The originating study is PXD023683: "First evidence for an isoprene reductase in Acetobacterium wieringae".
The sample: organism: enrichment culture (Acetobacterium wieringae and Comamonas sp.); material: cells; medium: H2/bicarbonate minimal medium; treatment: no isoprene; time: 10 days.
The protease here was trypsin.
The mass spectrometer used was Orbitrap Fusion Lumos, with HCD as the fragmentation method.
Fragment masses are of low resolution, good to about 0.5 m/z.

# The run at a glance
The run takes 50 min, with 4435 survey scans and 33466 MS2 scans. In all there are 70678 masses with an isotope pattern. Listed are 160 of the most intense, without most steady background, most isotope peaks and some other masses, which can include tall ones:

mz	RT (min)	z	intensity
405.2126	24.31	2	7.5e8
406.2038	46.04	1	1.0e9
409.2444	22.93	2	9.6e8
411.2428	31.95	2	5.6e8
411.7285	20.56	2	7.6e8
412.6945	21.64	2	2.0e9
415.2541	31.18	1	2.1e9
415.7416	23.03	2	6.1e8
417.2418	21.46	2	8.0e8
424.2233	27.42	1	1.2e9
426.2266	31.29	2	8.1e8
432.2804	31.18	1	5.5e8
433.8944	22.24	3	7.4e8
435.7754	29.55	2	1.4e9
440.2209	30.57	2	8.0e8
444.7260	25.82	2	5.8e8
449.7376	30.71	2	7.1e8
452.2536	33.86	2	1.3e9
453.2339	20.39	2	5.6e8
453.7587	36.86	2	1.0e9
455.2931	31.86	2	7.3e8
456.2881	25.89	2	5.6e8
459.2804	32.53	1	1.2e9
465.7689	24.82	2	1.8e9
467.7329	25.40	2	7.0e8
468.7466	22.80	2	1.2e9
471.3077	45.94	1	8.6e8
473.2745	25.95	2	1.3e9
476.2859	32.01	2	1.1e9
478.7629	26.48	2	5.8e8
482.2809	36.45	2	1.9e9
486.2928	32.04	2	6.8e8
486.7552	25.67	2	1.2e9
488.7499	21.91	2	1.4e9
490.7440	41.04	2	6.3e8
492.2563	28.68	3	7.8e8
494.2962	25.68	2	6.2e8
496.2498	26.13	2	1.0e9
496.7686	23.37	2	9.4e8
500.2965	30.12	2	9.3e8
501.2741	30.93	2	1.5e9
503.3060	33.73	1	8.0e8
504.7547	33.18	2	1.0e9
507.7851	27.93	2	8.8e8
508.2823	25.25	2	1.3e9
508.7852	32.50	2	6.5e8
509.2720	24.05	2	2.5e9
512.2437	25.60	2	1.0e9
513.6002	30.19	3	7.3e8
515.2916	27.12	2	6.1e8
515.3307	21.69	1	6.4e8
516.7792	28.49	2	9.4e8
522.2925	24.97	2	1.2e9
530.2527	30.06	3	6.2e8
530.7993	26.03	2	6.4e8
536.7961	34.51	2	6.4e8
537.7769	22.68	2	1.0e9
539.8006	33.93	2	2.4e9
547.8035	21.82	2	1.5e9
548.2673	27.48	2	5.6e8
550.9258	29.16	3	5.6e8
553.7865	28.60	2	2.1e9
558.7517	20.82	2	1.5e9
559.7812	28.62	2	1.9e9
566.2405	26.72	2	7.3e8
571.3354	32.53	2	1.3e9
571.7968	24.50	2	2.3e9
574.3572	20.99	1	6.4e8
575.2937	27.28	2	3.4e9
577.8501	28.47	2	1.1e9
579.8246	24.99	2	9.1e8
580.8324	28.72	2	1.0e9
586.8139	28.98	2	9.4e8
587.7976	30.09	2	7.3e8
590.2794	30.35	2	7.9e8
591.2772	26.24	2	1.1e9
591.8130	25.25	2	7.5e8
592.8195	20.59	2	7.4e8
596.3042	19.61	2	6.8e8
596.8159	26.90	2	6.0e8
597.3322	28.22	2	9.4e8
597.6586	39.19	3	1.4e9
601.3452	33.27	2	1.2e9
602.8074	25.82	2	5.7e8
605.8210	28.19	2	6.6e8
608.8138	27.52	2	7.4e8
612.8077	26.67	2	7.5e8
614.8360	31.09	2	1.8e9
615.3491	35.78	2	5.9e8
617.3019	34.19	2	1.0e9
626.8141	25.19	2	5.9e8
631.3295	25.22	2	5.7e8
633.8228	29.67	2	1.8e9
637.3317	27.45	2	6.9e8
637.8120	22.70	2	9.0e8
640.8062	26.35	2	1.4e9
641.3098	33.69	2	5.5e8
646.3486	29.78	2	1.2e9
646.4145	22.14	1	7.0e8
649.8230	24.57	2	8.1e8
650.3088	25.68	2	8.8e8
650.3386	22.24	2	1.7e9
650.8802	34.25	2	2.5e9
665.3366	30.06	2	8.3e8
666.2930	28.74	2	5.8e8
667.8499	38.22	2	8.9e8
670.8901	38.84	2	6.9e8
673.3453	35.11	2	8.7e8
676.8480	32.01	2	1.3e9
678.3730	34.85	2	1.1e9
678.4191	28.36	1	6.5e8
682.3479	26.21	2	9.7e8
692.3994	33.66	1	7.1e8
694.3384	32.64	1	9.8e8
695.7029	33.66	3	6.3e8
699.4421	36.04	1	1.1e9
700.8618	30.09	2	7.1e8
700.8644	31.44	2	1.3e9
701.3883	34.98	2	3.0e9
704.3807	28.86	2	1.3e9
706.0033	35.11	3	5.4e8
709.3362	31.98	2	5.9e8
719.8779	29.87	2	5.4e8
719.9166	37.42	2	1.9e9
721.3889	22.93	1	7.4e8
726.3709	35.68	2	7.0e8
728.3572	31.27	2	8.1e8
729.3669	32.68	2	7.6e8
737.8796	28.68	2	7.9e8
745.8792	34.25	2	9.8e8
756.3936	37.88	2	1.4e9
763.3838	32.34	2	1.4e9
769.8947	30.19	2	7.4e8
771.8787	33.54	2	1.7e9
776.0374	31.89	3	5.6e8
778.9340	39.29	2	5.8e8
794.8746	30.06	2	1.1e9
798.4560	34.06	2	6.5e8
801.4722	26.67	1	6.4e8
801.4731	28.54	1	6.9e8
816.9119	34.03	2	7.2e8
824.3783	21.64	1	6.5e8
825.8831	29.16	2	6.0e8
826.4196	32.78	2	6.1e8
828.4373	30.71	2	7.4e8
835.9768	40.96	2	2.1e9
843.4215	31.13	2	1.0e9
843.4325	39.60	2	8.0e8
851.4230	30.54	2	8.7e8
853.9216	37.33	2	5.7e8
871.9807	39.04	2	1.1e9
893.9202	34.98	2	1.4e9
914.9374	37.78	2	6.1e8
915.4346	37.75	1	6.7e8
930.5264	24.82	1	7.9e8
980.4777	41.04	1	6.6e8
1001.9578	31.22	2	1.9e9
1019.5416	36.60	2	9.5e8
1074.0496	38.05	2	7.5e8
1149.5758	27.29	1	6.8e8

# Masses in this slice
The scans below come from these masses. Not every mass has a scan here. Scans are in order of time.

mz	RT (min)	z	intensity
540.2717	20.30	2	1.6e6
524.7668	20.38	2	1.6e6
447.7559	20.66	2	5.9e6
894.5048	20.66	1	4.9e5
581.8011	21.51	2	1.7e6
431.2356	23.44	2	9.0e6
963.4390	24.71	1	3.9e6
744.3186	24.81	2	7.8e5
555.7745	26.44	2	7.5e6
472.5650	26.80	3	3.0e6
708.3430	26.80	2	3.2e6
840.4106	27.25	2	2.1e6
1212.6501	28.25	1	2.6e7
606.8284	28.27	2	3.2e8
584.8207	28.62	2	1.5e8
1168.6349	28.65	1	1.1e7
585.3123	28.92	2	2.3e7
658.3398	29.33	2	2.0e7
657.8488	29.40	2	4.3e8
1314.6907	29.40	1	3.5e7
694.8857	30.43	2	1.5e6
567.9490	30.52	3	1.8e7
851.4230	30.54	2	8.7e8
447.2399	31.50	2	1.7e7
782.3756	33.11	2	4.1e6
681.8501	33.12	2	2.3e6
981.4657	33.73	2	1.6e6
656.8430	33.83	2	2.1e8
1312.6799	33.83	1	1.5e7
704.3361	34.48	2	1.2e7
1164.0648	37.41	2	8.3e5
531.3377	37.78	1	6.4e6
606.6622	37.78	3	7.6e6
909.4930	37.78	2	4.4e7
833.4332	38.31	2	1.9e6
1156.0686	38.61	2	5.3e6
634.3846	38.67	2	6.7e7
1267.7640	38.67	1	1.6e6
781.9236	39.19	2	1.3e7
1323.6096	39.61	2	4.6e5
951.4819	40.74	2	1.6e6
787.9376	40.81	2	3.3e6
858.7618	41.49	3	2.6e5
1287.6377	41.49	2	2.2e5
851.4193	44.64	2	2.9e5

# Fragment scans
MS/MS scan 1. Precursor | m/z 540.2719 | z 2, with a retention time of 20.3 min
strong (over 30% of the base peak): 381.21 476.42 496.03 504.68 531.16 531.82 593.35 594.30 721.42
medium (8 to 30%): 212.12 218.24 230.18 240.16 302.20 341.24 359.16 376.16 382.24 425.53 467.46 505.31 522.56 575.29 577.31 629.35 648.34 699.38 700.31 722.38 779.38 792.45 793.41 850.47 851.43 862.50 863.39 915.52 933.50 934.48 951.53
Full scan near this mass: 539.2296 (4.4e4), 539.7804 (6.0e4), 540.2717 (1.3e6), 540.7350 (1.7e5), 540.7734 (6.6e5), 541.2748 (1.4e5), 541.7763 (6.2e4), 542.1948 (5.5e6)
Identified fragments: 218.24 [y2], 381.21 [y3], 593.35 [y5], 721.42 [y6], 850.47 [y7], 951.53 [y8], 476.42 [y8++], 504.68 [y9++], 230.18 [b3], 359.16 [b4], 699.38 [b7], 862.50 [b8], 933.50 [b9], 575.29 [y5-H2O], 212.12 [b3-H2O], 341.24 [b4-H2O], 915.52 [b9-H2O], 467.46 [b9++ or y8-H2O++], 531.16 [prec-H2O++], 382.24 [y3 isotope], 594.30 [y5 isotope], 700.31 [b7 isotope], 722.38 [y6 isotope], 851.43 [y7 isotope], 863.39 [b8 isotope]
Candidate: AGTEKPDYAK (99%)

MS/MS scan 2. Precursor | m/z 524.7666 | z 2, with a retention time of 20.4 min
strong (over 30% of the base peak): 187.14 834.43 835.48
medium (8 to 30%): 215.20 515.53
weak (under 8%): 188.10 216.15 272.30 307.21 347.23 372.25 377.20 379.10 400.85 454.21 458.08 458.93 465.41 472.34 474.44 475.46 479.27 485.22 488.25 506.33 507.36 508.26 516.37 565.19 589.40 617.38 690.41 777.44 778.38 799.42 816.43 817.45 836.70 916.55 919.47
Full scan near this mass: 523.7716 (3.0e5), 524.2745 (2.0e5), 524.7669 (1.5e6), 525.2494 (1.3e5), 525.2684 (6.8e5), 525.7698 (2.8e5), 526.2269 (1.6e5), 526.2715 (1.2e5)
Identified fragments: 347.23 [y3], 475.46 [y4], 589.40 [y5], 690.41 [y6], 777.44 [y7], 834.43 [y8], 474.44 [y9++], 215.20 [b2], 816.43 [y8-H2O], 817.45 [y8-NH3], 187.14 [a2], 515.53 [prec-H2O++], 778.38 [y7 isotope], 835.48 [y8 isotope]
Candidate: TIGSTNQEAK (99%)

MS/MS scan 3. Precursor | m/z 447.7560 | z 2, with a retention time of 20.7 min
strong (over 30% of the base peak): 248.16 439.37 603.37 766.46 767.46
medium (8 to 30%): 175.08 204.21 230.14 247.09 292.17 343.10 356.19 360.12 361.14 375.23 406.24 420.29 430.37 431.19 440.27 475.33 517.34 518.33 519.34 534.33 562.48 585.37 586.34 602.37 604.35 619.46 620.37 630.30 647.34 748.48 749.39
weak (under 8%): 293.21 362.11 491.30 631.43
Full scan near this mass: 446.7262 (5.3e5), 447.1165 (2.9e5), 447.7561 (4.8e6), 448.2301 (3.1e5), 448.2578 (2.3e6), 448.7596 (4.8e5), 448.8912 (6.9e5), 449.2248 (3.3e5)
Identified fragments: 248.16 [y2], 361.14 [y3], 475.33 [y4], 603.37 [y5], 766.46 [y6], 292.17 [b2], 420.29 [b3], 534.33 [b4], 647.34 [b5], 748.48 [b6], 230.14 [y2-H2O], 585.37 [y5-H2O], 586.34 [y5-NH3], 749.39 [y6-NH3], 517.34 [b4-NH3], 630.30 [b5-NH3], 362.11 [y3 isotope], 518.33 [b4-NH3 isotope], 604.35 [y5 isotope], 631.43 [b5-NH3 isotope], 767.46 [y6 isotope]
Candidate: KYQNITK (99%)

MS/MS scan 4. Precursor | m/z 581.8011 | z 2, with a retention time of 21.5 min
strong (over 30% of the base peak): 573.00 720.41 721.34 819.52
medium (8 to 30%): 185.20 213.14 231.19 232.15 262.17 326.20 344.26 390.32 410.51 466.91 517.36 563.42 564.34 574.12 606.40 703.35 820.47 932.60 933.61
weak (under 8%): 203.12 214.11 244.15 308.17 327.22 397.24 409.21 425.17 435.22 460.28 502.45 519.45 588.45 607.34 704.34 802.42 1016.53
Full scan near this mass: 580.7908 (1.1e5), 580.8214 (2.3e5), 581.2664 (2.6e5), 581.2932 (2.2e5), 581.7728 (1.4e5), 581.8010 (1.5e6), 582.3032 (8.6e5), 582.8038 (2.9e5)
Identified fragments: 262.17 [y2], 390.32 [y3], 519.45 [y4], 606.40 [y5], 720.41 [y6], 819.52 [y7], 410.51 [y7++], 932.60 [y8], 466.91 [y8++], 517.36 [y9++], 231.19 [b2], 344.26 [b3], 1016.53 [b9], 244.15 [y2-H2O], 502.45 [y4-NH3], 588.45 [y5-H2O], 703.35 [y6-NH3], 802.42 [y7-NH3], 213.14 [b2-H2O], 326.20 [b3-H2O], 203.12 [a2], 573.00 [prec-H2O++], 607.34 [y5 isotope], 704.34 [y6-NH3 isotope], 721.34 [y6 isotope], 820.47 [y7 isotope], 933.61 [y8 isotope]
Candidate: ETLVNSEKDK (99%)

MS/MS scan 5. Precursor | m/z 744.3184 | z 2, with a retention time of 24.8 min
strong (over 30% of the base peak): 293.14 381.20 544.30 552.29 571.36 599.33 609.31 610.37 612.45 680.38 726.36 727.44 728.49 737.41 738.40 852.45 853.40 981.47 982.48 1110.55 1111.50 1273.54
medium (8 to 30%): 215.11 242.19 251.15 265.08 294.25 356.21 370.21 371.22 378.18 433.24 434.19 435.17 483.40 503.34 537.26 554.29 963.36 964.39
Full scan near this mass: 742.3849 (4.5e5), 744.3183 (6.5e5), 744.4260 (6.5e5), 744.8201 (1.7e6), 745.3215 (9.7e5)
Identified fragments: 381.20 [y3], 552.29 [y6], 609.31 [y7], 680.38 [y8], 737.41 [y9], 852.45 [y10], 981.47 [y11], 1110.55 [y12], 1273.54 [y13], 215.11 [b2], 378.18 [b3], 963.36 [y11-H2O], 610.37 [y7 isotope], 738.40 [y9 isotope], 853.40 [y10 isotope], 982.48 [y11 isotope], 1111.50 [y12 isotope]
Candidate: VDYEEDGAGGGGYAK (99%)

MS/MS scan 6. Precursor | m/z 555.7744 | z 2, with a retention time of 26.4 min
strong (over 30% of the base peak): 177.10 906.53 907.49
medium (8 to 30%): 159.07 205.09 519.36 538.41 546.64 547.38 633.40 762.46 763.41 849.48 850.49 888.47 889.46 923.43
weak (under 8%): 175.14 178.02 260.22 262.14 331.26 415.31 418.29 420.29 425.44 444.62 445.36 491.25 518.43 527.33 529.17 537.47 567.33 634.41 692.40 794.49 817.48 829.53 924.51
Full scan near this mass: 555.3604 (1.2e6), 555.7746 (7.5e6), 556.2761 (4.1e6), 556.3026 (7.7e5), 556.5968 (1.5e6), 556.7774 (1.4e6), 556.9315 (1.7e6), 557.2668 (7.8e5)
Identified fragments: 260.22 [y2], 418.29 [y4], 519.36 [y5], 633.40 [y6], 762.46 [y7], 849.48 [y8], 425.44 [y8++], 906.53 [y9], 527.33 [y10++], 205.09 [b2], 262.14 [b3], 888.47 [y9-H2O], 177.10 [a2], 546.64 [prec-H2O++], 634.41 [y6 isotope], 763.41 [y7 isotope], 850.49 [y8 isotope], 907.49 [y9 isotope]
Candidate: GFGSENTSALK (99%)

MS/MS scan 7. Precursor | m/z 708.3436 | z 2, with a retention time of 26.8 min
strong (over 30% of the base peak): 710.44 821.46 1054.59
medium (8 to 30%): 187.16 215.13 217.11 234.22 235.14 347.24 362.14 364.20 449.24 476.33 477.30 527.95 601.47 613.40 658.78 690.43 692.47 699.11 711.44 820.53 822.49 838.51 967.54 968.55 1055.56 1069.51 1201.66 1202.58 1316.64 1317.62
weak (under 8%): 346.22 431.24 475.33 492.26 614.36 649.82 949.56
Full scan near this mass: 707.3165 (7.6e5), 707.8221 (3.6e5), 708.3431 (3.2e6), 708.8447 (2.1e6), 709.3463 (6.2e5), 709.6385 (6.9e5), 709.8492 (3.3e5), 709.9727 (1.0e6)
Identified fragments: 234.22 [y2], 347.24 [y3], 476.33 [y4], 613.40 [y5], 710.44 [y6], 838.51 [y7], 967.54 [y8], 1054.59 [y9], 527.95 [y9++], 1201.66 [y10], 601.47 [y10++], 1316.64 [y11], 658.78 [y11++], 215.13 [b2], 362.14 [b3], 449.24 [b4], 1069.51 [b9], 217.11 [y2-NH3], 692.47 [y6-H2O], 820.53 [y7-H2O], 821.46 [y7-NH3], 949.56 [y8-H2O], 475.33 [y8-H2O++], 649.82 [y11-H2O++], 431.24 [b4-H2O], 187.16 [a2], 614.36 [y5 isotope], 711.44 [y6 isotope], 822.49 [y7-NH3 isotope], 968.55 [y8 isotope], 1055.56 [y9 isotope], 1202.58 [y10 isotope], 1317.62 [y11 isotope]
Candidate: VDFSEQPHELSK (99%)

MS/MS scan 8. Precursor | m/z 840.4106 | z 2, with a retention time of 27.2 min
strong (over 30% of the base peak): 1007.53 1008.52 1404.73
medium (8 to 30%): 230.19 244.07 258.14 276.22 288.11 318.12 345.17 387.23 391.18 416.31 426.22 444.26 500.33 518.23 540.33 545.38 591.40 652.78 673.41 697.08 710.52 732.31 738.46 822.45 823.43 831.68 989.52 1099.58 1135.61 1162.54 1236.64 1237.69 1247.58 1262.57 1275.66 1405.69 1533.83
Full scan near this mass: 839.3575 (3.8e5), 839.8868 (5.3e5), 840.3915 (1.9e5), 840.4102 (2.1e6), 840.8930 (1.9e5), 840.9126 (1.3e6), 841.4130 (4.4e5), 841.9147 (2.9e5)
Identified fragments: 276.22 [y2], 391.18 [y3], 591.40 [y5], 738.46 [y6], 1007.53 [y9], 1135.61 [y10], 1236.64 [y11], 697.08 [y13++], 288.11 [b3], 345.17 [b4], 444.26 [b5], 545.38 [b6], 673.41 [b7], 1404.73 [b14], 1533.83 [b15], 258.14 [y2-H2O], 989.52 [y9-H2O], 426.22 [b5-H2O], 416.31 [a5], 831.68 [prec-H2O++], 1008.52 [y9 isotope], 1237.69 [y11 isotope], 1405.69 [b14 isotope]
Candidate: TGEGVTKPGDFTVDEK (99%)

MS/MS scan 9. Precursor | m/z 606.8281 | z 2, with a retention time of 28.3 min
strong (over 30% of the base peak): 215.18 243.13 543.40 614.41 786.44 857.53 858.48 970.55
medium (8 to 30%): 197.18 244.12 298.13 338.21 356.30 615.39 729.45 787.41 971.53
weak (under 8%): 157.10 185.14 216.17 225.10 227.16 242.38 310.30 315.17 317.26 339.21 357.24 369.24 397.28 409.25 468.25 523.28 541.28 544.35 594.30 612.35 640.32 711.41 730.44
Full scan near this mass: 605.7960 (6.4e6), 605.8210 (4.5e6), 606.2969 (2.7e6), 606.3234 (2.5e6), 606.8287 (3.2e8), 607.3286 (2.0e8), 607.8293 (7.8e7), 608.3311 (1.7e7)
Identified fragments: 317.26 [y3], 543.40 [y5], 614.41 [y6], 729.45 [y7], 786.44 [y8], 857.53 [y9], 970.55 [y10], 243.13 [b2], 356.30 [b3], 711.41 [y7-H2O], 225.10 [b2-H2O], 338.21 [b3-H2O], 409.25 [b4-H2O], 215.18 [a2], 544.35 [y5 isotope], 615.39 [y6 isotope], 730.44 [y7 isotope], 787.41 [y8 isotope], 858.48 [y9 isotope], 971.53 [y10 isotope]
Candidate: EIIAGDAPEAVK (99%)

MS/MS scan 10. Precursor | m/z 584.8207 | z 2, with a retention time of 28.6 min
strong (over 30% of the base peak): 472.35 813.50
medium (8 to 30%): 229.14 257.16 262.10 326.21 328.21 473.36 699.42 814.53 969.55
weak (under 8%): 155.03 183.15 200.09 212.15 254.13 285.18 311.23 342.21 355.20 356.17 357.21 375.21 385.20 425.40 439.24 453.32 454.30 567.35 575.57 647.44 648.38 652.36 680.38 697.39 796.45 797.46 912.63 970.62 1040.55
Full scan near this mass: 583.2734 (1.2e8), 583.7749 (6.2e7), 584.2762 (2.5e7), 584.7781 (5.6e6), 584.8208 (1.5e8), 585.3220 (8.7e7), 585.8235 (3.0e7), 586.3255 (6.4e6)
Identified fragments: 262.10 [y2], 375.21 [y3], 472.35 [y4], 699.42 [y6], 813.50 [y7], 912.63 [y8], 969.55 [y9], 1040.55 [y10], 200.09 [b3], 257.16 [b4], 356.17 [b5], 697.39 [b8], 454.30 [y4-H2O], 796.45 [y7-NH3], 453.32 [b6-NH3], 680.38 [b8-NH3], 229.14 [a4], 328.21 [a5], 473.36 [y4 isotope], 797.46 [y7-NH3 isotope], 814.53 [y7 isotope], 970.62 [y9 isotope]
Candidate: AGAGVNNIPLDK (99%)

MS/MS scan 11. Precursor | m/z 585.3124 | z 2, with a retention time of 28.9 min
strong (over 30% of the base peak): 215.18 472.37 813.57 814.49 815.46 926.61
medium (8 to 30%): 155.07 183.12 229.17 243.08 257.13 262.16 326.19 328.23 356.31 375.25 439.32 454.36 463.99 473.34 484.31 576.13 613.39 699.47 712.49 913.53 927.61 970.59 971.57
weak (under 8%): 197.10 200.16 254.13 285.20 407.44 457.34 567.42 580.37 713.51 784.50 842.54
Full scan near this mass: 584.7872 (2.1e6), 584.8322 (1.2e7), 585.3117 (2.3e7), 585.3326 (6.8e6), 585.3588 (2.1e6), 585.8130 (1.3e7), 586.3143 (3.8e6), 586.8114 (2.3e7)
Relative to scan 10, this peptide measures about 0.98 Da heavier. Recurring here: that scan's b3, b4, b5, y2, y3, y4 and y6.
Identified fragments: 262.16 [y2], 375.25 [y3], 472.37 [y4], 699.47 [y6], 814.49 [y7], 913.53 [y8], 457.34 [y8++], 970.59 [y9], 200.16 [b3], 257.13 [b4], 356.31 [b5], 454.36 [y4-H2O], 183.12 [b3-NH3], 229.17 [a4], 328.23 [a5], 473.34 [y4 isotope], 815.46 [y7 isotope], 971.57 [y9 isotope]
Candidate: AGAGVN[+0.9840]NIPLDK (90%); or AGAGVNN[+0.9840]IPLDK (5%)

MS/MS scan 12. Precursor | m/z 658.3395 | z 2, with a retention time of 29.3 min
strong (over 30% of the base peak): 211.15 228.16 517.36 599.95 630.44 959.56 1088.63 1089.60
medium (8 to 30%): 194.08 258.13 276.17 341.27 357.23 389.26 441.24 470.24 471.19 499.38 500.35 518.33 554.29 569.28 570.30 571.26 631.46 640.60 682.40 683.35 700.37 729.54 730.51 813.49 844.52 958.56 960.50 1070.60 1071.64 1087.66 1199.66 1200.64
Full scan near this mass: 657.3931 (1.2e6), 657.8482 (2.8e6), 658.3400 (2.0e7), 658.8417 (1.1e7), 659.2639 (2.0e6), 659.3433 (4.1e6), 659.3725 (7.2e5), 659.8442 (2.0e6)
Identified fragments: 276.17 [y2], 389.26 [y3], 517.36 [y4], 630.44 [y5], 729.54 [y6], 844.52 [y7], 959.56 [y8], 1088.63 [y9], 228.16 [b2], 357.23 [b3], 258.13 [y2-H2O], 499.38 [y4-H2O], 500.35 [y4-NH3], 1070.60 [y9-H2O], 1199.66 [y10-NH3], 599.95 [y10-H2O++], 211.15 [b2-NH3], 569.28 [b5-H2O], 570.30 [b5-NH3], 518.33 [y4 isotope], 631.46 [y5 isotope], 730.51 [y6 isotope], 960.50 [y8 isotope], 1071.64 [y9-H2O isotope], 1089.60 [y9 isotope], 1200.64 [y10-NH3 isotope]
Candidate: VQEN[+0.9840]DVIQIEK (99%)

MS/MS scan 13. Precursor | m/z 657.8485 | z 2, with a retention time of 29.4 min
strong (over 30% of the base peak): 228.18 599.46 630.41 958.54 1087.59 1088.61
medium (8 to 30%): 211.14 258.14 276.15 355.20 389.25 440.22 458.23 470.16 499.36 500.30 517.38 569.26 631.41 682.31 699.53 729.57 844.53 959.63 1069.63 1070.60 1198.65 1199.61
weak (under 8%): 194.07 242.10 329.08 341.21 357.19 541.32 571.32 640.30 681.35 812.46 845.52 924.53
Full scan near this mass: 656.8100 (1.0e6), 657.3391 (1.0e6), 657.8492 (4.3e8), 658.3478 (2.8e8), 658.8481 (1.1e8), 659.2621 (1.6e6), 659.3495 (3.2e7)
Relative to scan 12, the neutral mass is about 0.98 Da lighter. The peaks in common include that scan's b2, b3, y2, y3, y4, y5, y6 and y7.
Identified fragments: 276.15 [y2], 389.25 [y3], 517.38 [y4], 630.41 [y5], 729.57 [y6], 844.53 [y7], 958.54 [y8], 1087.59 [y9], 228.18 [b2], 357.19 [b3], 258.14 [y2-H2O], 499.36 [y4-H2O], 500.30 [y4-NH3], 1069.63 [y9-H2O], 1070.60 [y9-NH3], 1198.65 [y10-NH3], 599.46 [y10-H2O++], 211.14 [b2-NH3], 569.26 [b5-NH3], 329.08 [a3], 631.41 [y5 isotope], 845.52 [y7 isotope], 959.63 [y8 isotope], 1088.61 [y9 isotope], 1199.61 [y10-NH3 isotope]
Candidate: VQENDVIQIEK (99%)

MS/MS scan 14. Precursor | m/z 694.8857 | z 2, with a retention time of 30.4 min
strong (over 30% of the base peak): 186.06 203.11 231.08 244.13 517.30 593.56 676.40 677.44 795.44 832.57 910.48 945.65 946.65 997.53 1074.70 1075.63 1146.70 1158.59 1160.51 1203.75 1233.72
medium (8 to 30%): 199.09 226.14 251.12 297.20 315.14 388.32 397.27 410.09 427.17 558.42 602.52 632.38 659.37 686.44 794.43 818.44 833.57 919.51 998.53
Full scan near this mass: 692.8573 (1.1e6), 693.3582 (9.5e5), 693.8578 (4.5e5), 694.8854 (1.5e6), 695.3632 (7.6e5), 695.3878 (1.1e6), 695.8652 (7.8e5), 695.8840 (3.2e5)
Identified fragments: 388.32 [y3], 602.52 [y5], 832.57 [y7], 945.65 [y8], 1074.70 [y9], 1203.75 [y10], 659.37 [y11++], 186.06 [b2], 315.14 [b3], 297.20 [b3-H2O], 427.17 [b4-NH3], 833.57 [y7 isotope]
Candidate: ANEELTETLLKK (98%)

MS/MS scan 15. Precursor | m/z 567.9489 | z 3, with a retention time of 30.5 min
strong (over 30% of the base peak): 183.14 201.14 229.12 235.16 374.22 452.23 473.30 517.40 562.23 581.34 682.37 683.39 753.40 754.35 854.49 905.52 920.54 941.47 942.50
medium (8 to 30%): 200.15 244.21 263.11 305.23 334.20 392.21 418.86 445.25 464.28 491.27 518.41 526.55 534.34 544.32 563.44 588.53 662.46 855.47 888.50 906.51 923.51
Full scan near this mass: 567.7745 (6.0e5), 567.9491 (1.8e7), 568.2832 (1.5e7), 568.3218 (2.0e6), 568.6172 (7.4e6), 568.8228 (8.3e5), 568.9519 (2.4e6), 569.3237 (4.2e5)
Identified fragments: 305.23 [y3], 452.23 [y4], 581.34 [y5], 682.37 [y6], 753.40 [y7], 854.49 [y8], 941.47 [y9], 229.12 [b2], 392.21 [b3], 491.27 [b4], 200.15 [y2-H2O], 418.86 [y8-H2O++], 923.51 [y9-H2O], 374.22 [b3-H2O], 473.30 [b4-H2O], 544.32 [b5-H2O], 201.14 [a2], 534.34 [a5], 683.39 [y6 isotope], 754.35 [y7 isotope], 855.47 [y8 isotope], 942.50 [y9 isotope]
Candidate: EVYVAAQSTATEFSAK (99%)

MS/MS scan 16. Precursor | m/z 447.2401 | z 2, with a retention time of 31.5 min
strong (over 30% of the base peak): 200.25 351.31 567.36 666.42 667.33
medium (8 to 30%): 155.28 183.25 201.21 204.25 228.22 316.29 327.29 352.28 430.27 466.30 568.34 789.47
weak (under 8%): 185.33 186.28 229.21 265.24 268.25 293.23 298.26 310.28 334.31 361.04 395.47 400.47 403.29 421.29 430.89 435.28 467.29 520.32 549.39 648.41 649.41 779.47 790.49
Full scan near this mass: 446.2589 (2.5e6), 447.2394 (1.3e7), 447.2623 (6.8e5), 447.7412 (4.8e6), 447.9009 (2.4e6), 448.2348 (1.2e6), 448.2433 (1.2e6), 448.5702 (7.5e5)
Identified fragments: 204.25 [y2], 351.31 [y3], 466.30 [y4], 567.36 [y5], 666.42 [y6], 779.47 [y7], 228.22 [b2], 327.29 [b3], 549.39 [y5-H2O], 648.41 [y6-H2O], 310.28 [b3-NH3], 200.25 [a2], 352.28 [y3 isotope], 467.29 [y4 isotope], 568.34 [y5 isotope], 667.33 [y6 isotope]
Candidate: NLVTDFGK (99%)

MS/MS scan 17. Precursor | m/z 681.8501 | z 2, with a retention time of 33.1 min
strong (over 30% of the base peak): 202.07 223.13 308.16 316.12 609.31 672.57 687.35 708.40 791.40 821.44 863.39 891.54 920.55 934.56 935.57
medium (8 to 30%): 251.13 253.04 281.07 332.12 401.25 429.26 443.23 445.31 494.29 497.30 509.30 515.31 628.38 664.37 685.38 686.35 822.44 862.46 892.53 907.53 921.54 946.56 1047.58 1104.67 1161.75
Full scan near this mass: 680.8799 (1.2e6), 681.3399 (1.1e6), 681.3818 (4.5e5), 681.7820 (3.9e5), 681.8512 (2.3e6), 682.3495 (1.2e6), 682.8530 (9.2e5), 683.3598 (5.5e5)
Identified fragments: 494.29 [y4], 609.31 [y5], 708.40 [y6], 821.44 [y7], 934.56 [y8], 1047.58 [y9], 1161.75 [y10], 202.07 [b2], 316.12 [b3], 429.26 [b4], 515.31 [y9-H2O++], 401.25 [a4], 672.57 [prec-H2O++], 822.44 [y7 isotope], 935.57 [y8 isotope]
Candidate: NSNIILVDESMK (99%)

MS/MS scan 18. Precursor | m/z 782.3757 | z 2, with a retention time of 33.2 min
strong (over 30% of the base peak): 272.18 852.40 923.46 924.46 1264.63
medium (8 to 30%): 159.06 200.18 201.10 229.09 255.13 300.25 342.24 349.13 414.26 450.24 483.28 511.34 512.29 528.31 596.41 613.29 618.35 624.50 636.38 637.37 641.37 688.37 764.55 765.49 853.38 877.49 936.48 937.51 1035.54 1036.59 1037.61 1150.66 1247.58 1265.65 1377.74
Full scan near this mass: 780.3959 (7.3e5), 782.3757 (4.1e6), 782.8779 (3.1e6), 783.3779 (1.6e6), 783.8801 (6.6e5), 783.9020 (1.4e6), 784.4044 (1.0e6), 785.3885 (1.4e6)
Identified fragments: 349.13 [y3], 450.24 [y4], 636.38 [y6], 765.49 [y7], 852.40 [y8], 923.46 [y9], 1036.59 [y10], 1150.66 [y11], 1264.63 [y12], 1377.74 [y13], 300.25 [b2], 414.26 [b3], 528.31 [b4], 641.37 [b5], 200.18 [y2-H2O], 618.35 [y6-H2O], 1247.58 [y12-NH3], 511.34 [b4-NH3], 272.18 [a2], 637.37 [y6 isotope], 853.38 [y8 isotope], 924.46 [y9 isotope], 1037.61 [y10 isotope], 1265.65 [y12 isotope]
Candidate: WLNNIASEGETMAK (99%)

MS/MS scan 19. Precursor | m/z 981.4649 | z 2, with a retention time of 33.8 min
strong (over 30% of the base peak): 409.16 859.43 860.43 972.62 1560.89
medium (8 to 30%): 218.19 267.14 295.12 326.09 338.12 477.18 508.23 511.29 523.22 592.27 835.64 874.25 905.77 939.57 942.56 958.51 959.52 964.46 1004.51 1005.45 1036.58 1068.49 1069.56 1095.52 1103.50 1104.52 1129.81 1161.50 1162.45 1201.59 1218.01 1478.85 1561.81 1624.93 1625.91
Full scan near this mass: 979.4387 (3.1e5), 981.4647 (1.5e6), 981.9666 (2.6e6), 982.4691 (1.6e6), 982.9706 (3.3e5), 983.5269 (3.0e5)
Identified fragments: 218.19 [y2], 477.18 [y5], 592.27 [y6], 859.43 [y9], 958.51 [y10], 1095.52 [y11], 835.64 [y16++], 1004.51 [b8], 1103.50 [b9], 972.62 [prec-H2O++], 860.43 [y9 isotope], 1104.52 [b9 isotope]
Candidate: EYFDALQHVPAVDGSDAK (90%)

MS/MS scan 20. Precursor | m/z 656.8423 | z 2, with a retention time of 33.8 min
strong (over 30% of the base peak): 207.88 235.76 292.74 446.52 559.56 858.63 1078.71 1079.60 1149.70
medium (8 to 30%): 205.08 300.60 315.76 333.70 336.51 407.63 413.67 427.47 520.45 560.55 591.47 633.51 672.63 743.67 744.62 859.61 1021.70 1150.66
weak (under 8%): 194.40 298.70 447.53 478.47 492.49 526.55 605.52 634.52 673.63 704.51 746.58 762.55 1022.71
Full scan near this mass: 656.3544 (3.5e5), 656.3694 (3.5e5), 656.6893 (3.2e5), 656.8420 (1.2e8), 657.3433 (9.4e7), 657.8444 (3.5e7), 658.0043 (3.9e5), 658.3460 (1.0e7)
Identified fragments: 446.52 [y4], 559.56 [y5], 672.63 [y6], 743.67 [y7], 858.63 [y8], 1021.70 [y9], 1078.71 [y10], 1149.70 [y11], 427.47 [a4], 447.53 [y4 isotope], 560.55 [y5 isotope], 673.63 [y6 isotope], 744.62 [y7 isotope], 859.61 [y8 isotope], 1022.71 [y9 isotope], 1079.60 [y10 isotope], 1150.66 [y11 isotope]
Candidate: YAGYDAIIIEGK (99%)

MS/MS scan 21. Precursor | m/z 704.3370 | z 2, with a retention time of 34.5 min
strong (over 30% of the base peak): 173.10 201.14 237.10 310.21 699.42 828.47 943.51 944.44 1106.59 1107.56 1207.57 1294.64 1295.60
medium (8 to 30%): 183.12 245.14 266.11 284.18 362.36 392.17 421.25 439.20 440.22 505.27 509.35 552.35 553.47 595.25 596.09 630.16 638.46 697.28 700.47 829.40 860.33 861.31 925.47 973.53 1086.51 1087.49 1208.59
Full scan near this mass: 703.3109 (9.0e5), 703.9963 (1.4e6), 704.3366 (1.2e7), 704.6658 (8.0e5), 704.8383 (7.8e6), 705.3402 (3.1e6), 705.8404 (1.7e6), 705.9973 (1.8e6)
Identified fragments: 310.21 [y2], 439.20 [y3], 552.35 [y4], 699.42 [y5], 828.47 [y6], 943.51 [y7], 1106.59 [y8], 1207.57 [y9], 1294.64 [y10], 201.14 [b2], 421.25 [y3-H2O], 925.47 [y7-H2O], 183.12 [b2-H2O], 284.18 [b3-H2O], 173.10 [a2], 440.22 [y3 isotope], 553.47 [y4 isotope], 700.47 [y5 isotope], 829.40 [y6 isotope], 944.44 [y7 isotope], 1107.56 [y8 isotope], 1208.59 [y9 isotope], 1295.60 [y10 isotope]
Candidate: LSTYDEFIEYK (99%)

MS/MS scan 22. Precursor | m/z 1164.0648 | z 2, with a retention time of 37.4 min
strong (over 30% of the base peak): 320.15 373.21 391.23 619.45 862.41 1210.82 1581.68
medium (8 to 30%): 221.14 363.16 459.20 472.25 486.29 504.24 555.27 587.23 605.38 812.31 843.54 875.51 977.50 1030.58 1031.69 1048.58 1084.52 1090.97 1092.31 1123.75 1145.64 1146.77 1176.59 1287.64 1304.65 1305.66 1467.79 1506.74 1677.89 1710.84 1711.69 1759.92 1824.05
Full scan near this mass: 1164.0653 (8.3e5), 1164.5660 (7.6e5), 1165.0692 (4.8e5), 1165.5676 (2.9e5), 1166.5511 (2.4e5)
Identified fragments: 373.21 [y3], 472.25 [y4], 619.45 [y5], 862.41 [y8], 977.50 [y9], 1048.58 [y10], 1176.59 [y11], 1304.65 [y12], 1467.79 [y13], 1581.68 [y14], 1710.84 [y15], 1824.05 [y16], 320.15 [b3], 391.23 [b4], 504.24 [b5], 1030.58 [y10-H2O], 1287.64 [y12-NH3], 486.29 [b5-H2O], 843.54 [b8-NH3], 221.14 [a2], 363.16 [a4], 1305.66 [y12 isotope]
Candidate: TFAAILENYQQADGSVM[+15.9949]VPEK (99%)

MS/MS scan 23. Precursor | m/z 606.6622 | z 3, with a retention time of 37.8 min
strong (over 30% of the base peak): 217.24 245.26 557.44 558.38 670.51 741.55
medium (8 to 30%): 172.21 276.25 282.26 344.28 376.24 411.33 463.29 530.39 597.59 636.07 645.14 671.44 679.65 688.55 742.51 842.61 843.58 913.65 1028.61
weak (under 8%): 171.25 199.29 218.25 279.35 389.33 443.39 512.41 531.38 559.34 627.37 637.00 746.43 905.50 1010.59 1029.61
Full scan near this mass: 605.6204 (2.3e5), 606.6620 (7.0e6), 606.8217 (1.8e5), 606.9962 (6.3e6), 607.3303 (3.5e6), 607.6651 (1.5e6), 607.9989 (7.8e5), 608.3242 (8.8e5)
Identified fragments: 276.25 [y2], 389.33 [y3], 557.44 [y5], 279.35 [y5++], 670.51 [y6], 741.55 [y7], 842.61 [y8], 913.65 [y9], 1028.61 [y10], 645.14 [y12++], 688.55 [y13++], 245.26 [b2], 344.28 [b3], 443.39 [b4], 530.39 [b5], 627.37 [b6], 905.50 [b8], 1010.59 [y10-H2O], 636.07 [y12-H2O++], 512.41 [b5-H2O], 217.24 [a2], 679.65 [y13-H2O++ or b13++], 531.38 [b5 isotope], 558.38 [y5 isotope], 671.44 [y6 isotope], 742.51 [y7 isotope], 843.58 [y8 isotope], 1029.61 [y10 isotope]
Candidate: MIVVSPYDATAIPAIEK (99%)

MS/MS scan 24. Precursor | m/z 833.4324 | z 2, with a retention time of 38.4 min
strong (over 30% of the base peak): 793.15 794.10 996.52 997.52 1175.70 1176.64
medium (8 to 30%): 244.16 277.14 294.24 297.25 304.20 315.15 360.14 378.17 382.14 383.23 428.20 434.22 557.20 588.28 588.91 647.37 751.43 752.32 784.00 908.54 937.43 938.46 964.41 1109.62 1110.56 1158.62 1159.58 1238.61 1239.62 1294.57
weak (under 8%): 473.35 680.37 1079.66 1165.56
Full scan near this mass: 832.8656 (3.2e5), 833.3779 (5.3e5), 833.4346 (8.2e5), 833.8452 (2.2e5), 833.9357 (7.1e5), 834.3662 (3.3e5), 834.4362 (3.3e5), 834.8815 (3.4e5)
Identified fragments: 647.37 [y7], 964.41 [y10], 1175.70 [y12], 277.14 [b2], 378.17 [b3], 588.28 [b5], 1158.62 [y12-NH3], 360.14 [b3-H2O], 473.35 [b4-H2O], 1159.58 [y12-NH3 isotope], 1176.64 [y12 isotope]
Candidate: FETLPNGLFAGSISGR (90%)

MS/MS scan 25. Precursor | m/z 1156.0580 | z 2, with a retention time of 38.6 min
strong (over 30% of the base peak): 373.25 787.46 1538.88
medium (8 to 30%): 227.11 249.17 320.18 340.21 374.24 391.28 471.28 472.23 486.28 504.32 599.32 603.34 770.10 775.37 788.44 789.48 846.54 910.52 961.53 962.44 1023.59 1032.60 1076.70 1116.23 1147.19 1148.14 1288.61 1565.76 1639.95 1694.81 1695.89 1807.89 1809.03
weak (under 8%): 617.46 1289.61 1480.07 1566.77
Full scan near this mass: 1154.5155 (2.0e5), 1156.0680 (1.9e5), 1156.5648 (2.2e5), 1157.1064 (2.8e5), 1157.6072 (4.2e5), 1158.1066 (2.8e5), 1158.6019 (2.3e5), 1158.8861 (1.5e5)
Against scan 22, this peptide measures about 16.01 Da lighter. Shared peaks include scan 22's b3, b4, b5, y3 and y4. Moved by the same mass: scan 22's y5 to 603.34, y8 to 846.54, y9 to 961.53, y10 to 1032.60, y12 to 1288.61.
Identified fragments: 373.25 [y3], 472.23 [y4], 603.34 [y5], 789.48 [y7], 846.54 [y8], 961.53 [y9], 1032.60 [y10], 1288.61 [y12], 1565.76 [y14], 1694.81 [y15], 1807.89 [y16], 249.17 [b2], 320.18 [b3], 391.28 [b4], 504.32 [b5], 617.46 [b6], 1023.59 [b9], 486.28 [b5-H2O], 599.32 [b6-H2O], 1147.19 [prec-H2O++], 374.24 [y3 isotope], 1289.61 [y12 isotope], 1566.77 [y14 isotope], 1695.89 [y15 isotope]
Candidate: TFAAILENYQQADGSVMVPEK (90%)

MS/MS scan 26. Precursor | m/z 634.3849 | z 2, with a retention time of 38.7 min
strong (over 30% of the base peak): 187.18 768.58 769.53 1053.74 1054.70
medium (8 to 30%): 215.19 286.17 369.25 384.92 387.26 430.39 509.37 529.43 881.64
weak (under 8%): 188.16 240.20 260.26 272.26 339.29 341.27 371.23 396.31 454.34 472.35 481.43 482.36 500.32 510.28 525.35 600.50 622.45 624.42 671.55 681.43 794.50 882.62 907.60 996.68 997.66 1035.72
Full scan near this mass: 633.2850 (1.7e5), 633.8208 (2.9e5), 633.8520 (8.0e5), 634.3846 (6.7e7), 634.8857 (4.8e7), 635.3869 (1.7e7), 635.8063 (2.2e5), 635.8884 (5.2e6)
Identified fragments: 260.26 [y2], 430.39 [y4], 529.43 [y5], 600.50 [y6], 671.55 [y7], 768.58 [y8], 384.92 [y8++], 881.64 [y9], 996.68 [y10], 1053.74 [y11], 215.19 [b2], 272.26 [b3], 387.26 [b4], 500.32 [b5], 1035.72 [y11-H2O], 369.25 [b4-H2O], 482.36 [b5-H2O], 187.18 [a2], 472.35 [a5], 769.53 [y8 isotope], 882.62 [y9 isotope], 997.66 [y10 isotope], 1054.70 [y11 isotope]
Candidate: TLGDLPAAVGILK (99%)

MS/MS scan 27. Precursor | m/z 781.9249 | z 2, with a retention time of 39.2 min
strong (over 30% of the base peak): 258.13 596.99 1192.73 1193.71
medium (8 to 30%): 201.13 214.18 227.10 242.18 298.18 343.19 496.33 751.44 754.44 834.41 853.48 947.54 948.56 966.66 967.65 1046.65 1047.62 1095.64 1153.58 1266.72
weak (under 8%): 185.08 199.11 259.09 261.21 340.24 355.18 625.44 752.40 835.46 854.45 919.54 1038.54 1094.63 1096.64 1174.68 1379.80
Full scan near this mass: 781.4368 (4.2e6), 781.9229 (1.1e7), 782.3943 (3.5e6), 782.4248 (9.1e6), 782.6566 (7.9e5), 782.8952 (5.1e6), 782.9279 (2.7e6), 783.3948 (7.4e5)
Identified fragments: 496.33 [y4], 625.44 [y5], 754.44 [y6], 853.48 [y7], 966.66 [y8], 1095.64 [y9], 1192.73 [y10], 596.99 [y10++], 258.13 [b3], 1174.68 [y10-H2O], 343.19 [a4], 854.45 [y7 isotope], 967.65 [y8 isotope], 1096.64 [y9 isotope], 1193.71 [y10 isotope]
Candidate: AADIPELVEEHLVK (99%)

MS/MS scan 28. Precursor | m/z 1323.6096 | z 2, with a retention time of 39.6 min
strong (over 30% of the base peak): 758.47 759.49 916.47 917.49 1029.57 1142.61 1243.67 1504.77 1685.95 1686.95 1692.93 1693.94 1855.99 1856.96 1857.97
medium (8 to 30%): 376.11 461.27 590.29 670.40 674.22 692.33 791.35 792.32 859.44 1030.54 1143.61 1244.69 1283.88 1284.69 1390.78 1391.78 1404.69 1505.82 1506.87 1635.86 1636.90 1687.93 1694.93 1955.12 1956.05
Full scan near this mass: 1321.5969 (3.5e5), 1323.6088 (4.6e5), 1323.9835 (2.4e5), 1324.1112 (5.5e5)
Identified fragments: 461.27 [y5], 590.29 [y6], 758.47 [y8], 859.44 [y9], 916.47 [y10], 1029.57 [y11], 1142.61 [y12], 1243.67 [y13], 1390.78 [y14], 1504.77 [y15], 1635.86 [y16], 1692.93 [y17], 1855.99 [y18], 1955.12 [y19], 376.11 [b3], 692.33 [b6], 791.35 [b7], 674.22 [b6-H2O], 759.49 [y8 isotope], 792.32 [b7 isotope], 917.49 [y10 isotope], 1030.54 [y11 isotope], 1143.61 [y12 isotope], 1244.69 [y13 isotope], 1391.78 [y14 isotope], 1505.82 [y15 isotope], 1636.90 [y16 isotope], 1693.94 [y17 isotope], 1856.96 [y18 isotope], 1956.05 [y19 isotope]
Candidate: MDETSQVYGMNFTLLGTPAEGTAGR (99%)

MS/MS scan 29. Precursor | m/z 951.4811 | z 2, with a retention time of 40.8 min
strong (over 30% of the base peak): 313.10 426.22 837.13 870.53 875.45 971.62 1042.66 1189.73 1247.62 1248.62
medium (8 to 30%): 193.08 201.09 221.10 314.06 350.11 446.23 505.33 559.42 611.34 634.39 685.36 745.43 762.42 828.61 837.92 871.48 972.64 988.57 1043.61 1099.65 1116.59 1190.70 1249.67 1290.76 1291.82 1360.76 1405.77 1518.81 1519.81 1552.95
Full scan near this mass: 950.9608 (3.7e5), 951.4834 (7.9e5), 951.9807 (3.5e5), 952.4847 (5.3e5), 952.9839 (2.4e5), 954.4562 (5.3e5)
Identified fragments: 446.23 [y4], 559.42 [y5], 870.53 [y8], 971.62 [y9], 1042.66 [y10], 1189.73 [y11], 1290.76 [y12], 1405.77 [y13], 1552.95 [y14], 221.10 [b2], 350.11 [b3], 193.08 [a2], 685.36 [a6], 871.48 [y8 isotope], 972.64 [y9 isotope], 1043.61 [y10 isotope], 1190.70 [y11 isotope], 1291.82 [y12 isotope]
Candidate: GYEFDTFATPTIIGEIK (99%)

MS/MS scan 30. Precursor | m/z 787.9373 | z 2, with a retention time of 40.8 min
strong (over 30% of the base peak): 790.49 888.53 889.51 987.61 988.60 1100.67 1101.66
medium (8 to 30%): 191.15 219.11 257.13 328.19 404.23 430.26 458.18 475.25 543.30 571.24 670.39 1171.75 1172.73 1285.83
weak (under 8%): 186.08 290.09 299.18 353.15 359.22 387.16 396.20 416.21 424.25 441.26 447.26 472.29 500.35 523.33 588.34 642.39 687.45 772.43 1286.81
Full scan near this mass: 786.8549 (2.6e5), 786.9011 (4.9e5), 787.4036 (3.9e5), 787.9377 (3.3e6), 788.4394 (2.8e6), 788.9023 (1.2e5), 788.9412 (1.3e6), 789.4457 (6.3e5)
Identified fragments: 416.21 [y3], 888.53 [y7], 987.61 [y8], 1100.67 [y9], 1171.75 [y10], 1285.83 [y11], 219.11 [b2], 290.09 [b3], 404.23 [b4], 475.25 [b5], 588.34 [b6], 687.45 [b7], 772.43 [y6-NH3], 387.16 [b4-NH3], 458.18 [b5-NH3], 571.24 [b6-NH3], 670.39 [b7-NH3], 191.15 [a2], 447.26 [a5], 889.51 [y7 isotope], 988.60 [y8 isotope], 1101.66 [y9 isotope], 1172.73 [y10 isotope], 1286.81 [y11 isotope]
Candidate: FAANALVVPFEQLR (99%)

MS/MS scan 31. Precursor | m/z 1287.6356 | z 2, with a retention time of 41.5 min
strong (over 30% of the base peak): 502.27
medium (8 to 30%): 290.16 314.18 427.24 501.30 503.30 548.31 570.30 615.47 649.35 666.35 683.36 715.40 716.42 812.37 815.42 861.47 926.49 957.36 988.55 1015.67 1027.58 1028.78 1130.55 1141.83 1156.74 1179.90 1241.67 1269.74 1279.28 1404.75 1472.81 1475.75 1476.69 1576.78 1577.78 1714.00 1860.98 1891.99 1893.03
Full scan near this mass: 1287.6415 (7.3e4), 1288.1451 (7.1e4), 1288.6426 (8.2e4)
Identified fragments: 290.16 [y2], 502.27 [y4], 716.42 [y6], 815.42 [y7], 1015.67 [y9], 1130.55 [y10], 1472.81 [y13], 1714.00 [y15], 1860.98 [y16], 314.18 [b3], 427.24 [b4], 861.47 [b8], 615.47 [y5 or y11++], 503.30 [y4 isotope]
Candidate: NAQIASEFLQENVDSLVTIPN[+0.9840]DR (98%)

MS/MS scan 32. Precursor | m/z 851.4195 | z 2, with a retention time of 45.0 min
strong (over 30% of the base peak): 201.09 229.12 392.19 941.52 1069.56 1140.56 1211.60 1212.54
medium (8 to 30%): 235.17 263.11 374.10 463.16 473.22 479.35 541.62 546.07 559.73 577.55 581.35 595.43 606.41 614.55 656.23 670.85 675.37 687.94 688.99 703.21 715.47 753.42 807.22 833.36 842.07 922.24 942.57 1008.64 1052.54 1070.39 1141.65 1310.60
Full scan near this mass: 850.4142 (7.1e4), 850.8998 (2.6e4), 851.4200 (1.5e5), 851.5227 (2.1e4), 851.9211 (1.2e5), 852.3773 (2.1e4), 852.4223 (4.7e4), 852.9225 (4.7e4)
The same neutral mass as scan 15, at another charge, but 14 min later. Recurring here: that scan's b2, b3, y5, y7 and y9.
Identified fragments: 581.35 [y5], 753.42 [y7], 941.52 [y9], 1069.56 [y10], 1140.56 [y11], 1211.60 [y12], 606.41 [y12++], 1310.60 [y13], 229.12 [b2], 392.19 [b3], 1052.54 [y10-NH3], 374.10 [b3-H2O], 473.22 [b4-H2O], 201.09 [a2], 942.57 [y9 isotope], 1070.39 [y10 isotope], 1141.65 [y11 isotope], 1212.54 [y12 isotope]
Candidate: EVYVAAQSTATEFSAK (99%)

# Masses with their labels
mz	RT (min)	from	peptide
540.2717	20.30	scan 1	AGTEKPDYAK
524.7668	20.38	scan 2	TIGSTNQEAK
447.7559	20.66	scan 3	KYQNITK
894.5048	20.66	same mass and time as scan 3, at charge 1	KYQNITK
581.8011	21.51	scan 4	ETLVNSEKDK
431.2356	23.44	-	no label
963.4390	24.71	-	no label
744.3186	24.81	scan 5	VDYEEDGAGGGGYAK
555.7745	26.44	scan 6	GFGSENTSALK
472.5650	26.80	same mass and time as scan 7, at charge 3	VDFSEQPHELSK
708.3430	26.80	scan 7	VDFSEQPHELSK
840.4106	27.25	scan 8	TGEGVTKPGDFTVDEK
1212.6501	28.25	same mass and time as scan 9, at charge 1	EIIAGDAPEAVK
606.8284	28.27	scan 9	EIIAGDAPEAVK
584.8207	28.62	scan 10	AGAGVNNIPLDK
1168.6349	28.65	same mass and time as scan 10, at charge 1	AGAGVNNIPLDK
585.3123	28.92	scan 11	AGAGVN[+0.9840]NIPLDK (site uncertain)
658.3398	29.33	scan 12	VQEN[+0.9840]DVIQIEK
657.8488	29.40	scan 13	VQENDVIQIEK
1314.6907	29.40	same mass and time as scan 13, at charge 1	VQENDVIQIEK
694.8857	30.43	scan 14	ANEELTETLLKK
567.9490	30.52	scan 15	EVYVAAQSTATEFSAK
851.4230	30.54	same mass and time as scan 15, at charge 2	EVYVAAQSTATEFSAK
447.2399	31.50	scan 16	NLVTDFGK
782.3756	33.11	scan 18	WLNNIASEGETMAK
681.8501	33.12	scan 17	NSNIILVDESMK
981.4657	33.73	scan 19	EYFDALQHVPAVDGSDAK
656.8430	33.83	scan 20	YAGYDAIIIEGK
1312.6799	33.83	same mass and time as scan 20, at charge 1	YAGYDAIIIEGK
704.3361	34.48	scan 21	LSTYDEFIEYK
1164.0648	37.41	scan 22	TFAAILENYQQADGSVM[+15.9949]VPEK
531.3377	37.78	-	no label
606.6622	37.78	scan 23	MIVVSPYDATAIPAIEK
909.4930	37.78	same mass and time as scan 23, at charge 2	MIVVSPYDATAIPAIEK
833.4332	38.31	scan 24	FETLPNGLFAGSISGR
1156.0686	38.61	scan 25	TFAAILENYQQADGSVMVPEK
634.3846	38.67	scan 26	TLGDLPAAVGILK
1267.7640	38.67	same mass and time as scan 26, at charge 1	TLGDLPAAVGILK
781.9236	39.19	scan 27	AADIPELVEEHLVK
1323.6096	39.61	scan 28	MDETSQVYGMNFTLLGTPAEGTAGR
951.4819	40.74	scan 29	GYEFDTFATPTIIGEIK
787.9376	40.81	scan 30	FAANALVVPFEQLR
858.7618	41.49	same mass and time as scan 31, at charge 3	NAQIASEFLQENVDSLVTIPN[+0.9840]DR
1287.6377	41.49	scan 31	NAQIASEFLQENVDSLVTIPN[+0.9840]DR
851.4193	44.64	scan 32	EVYVAAQSTATEFSAK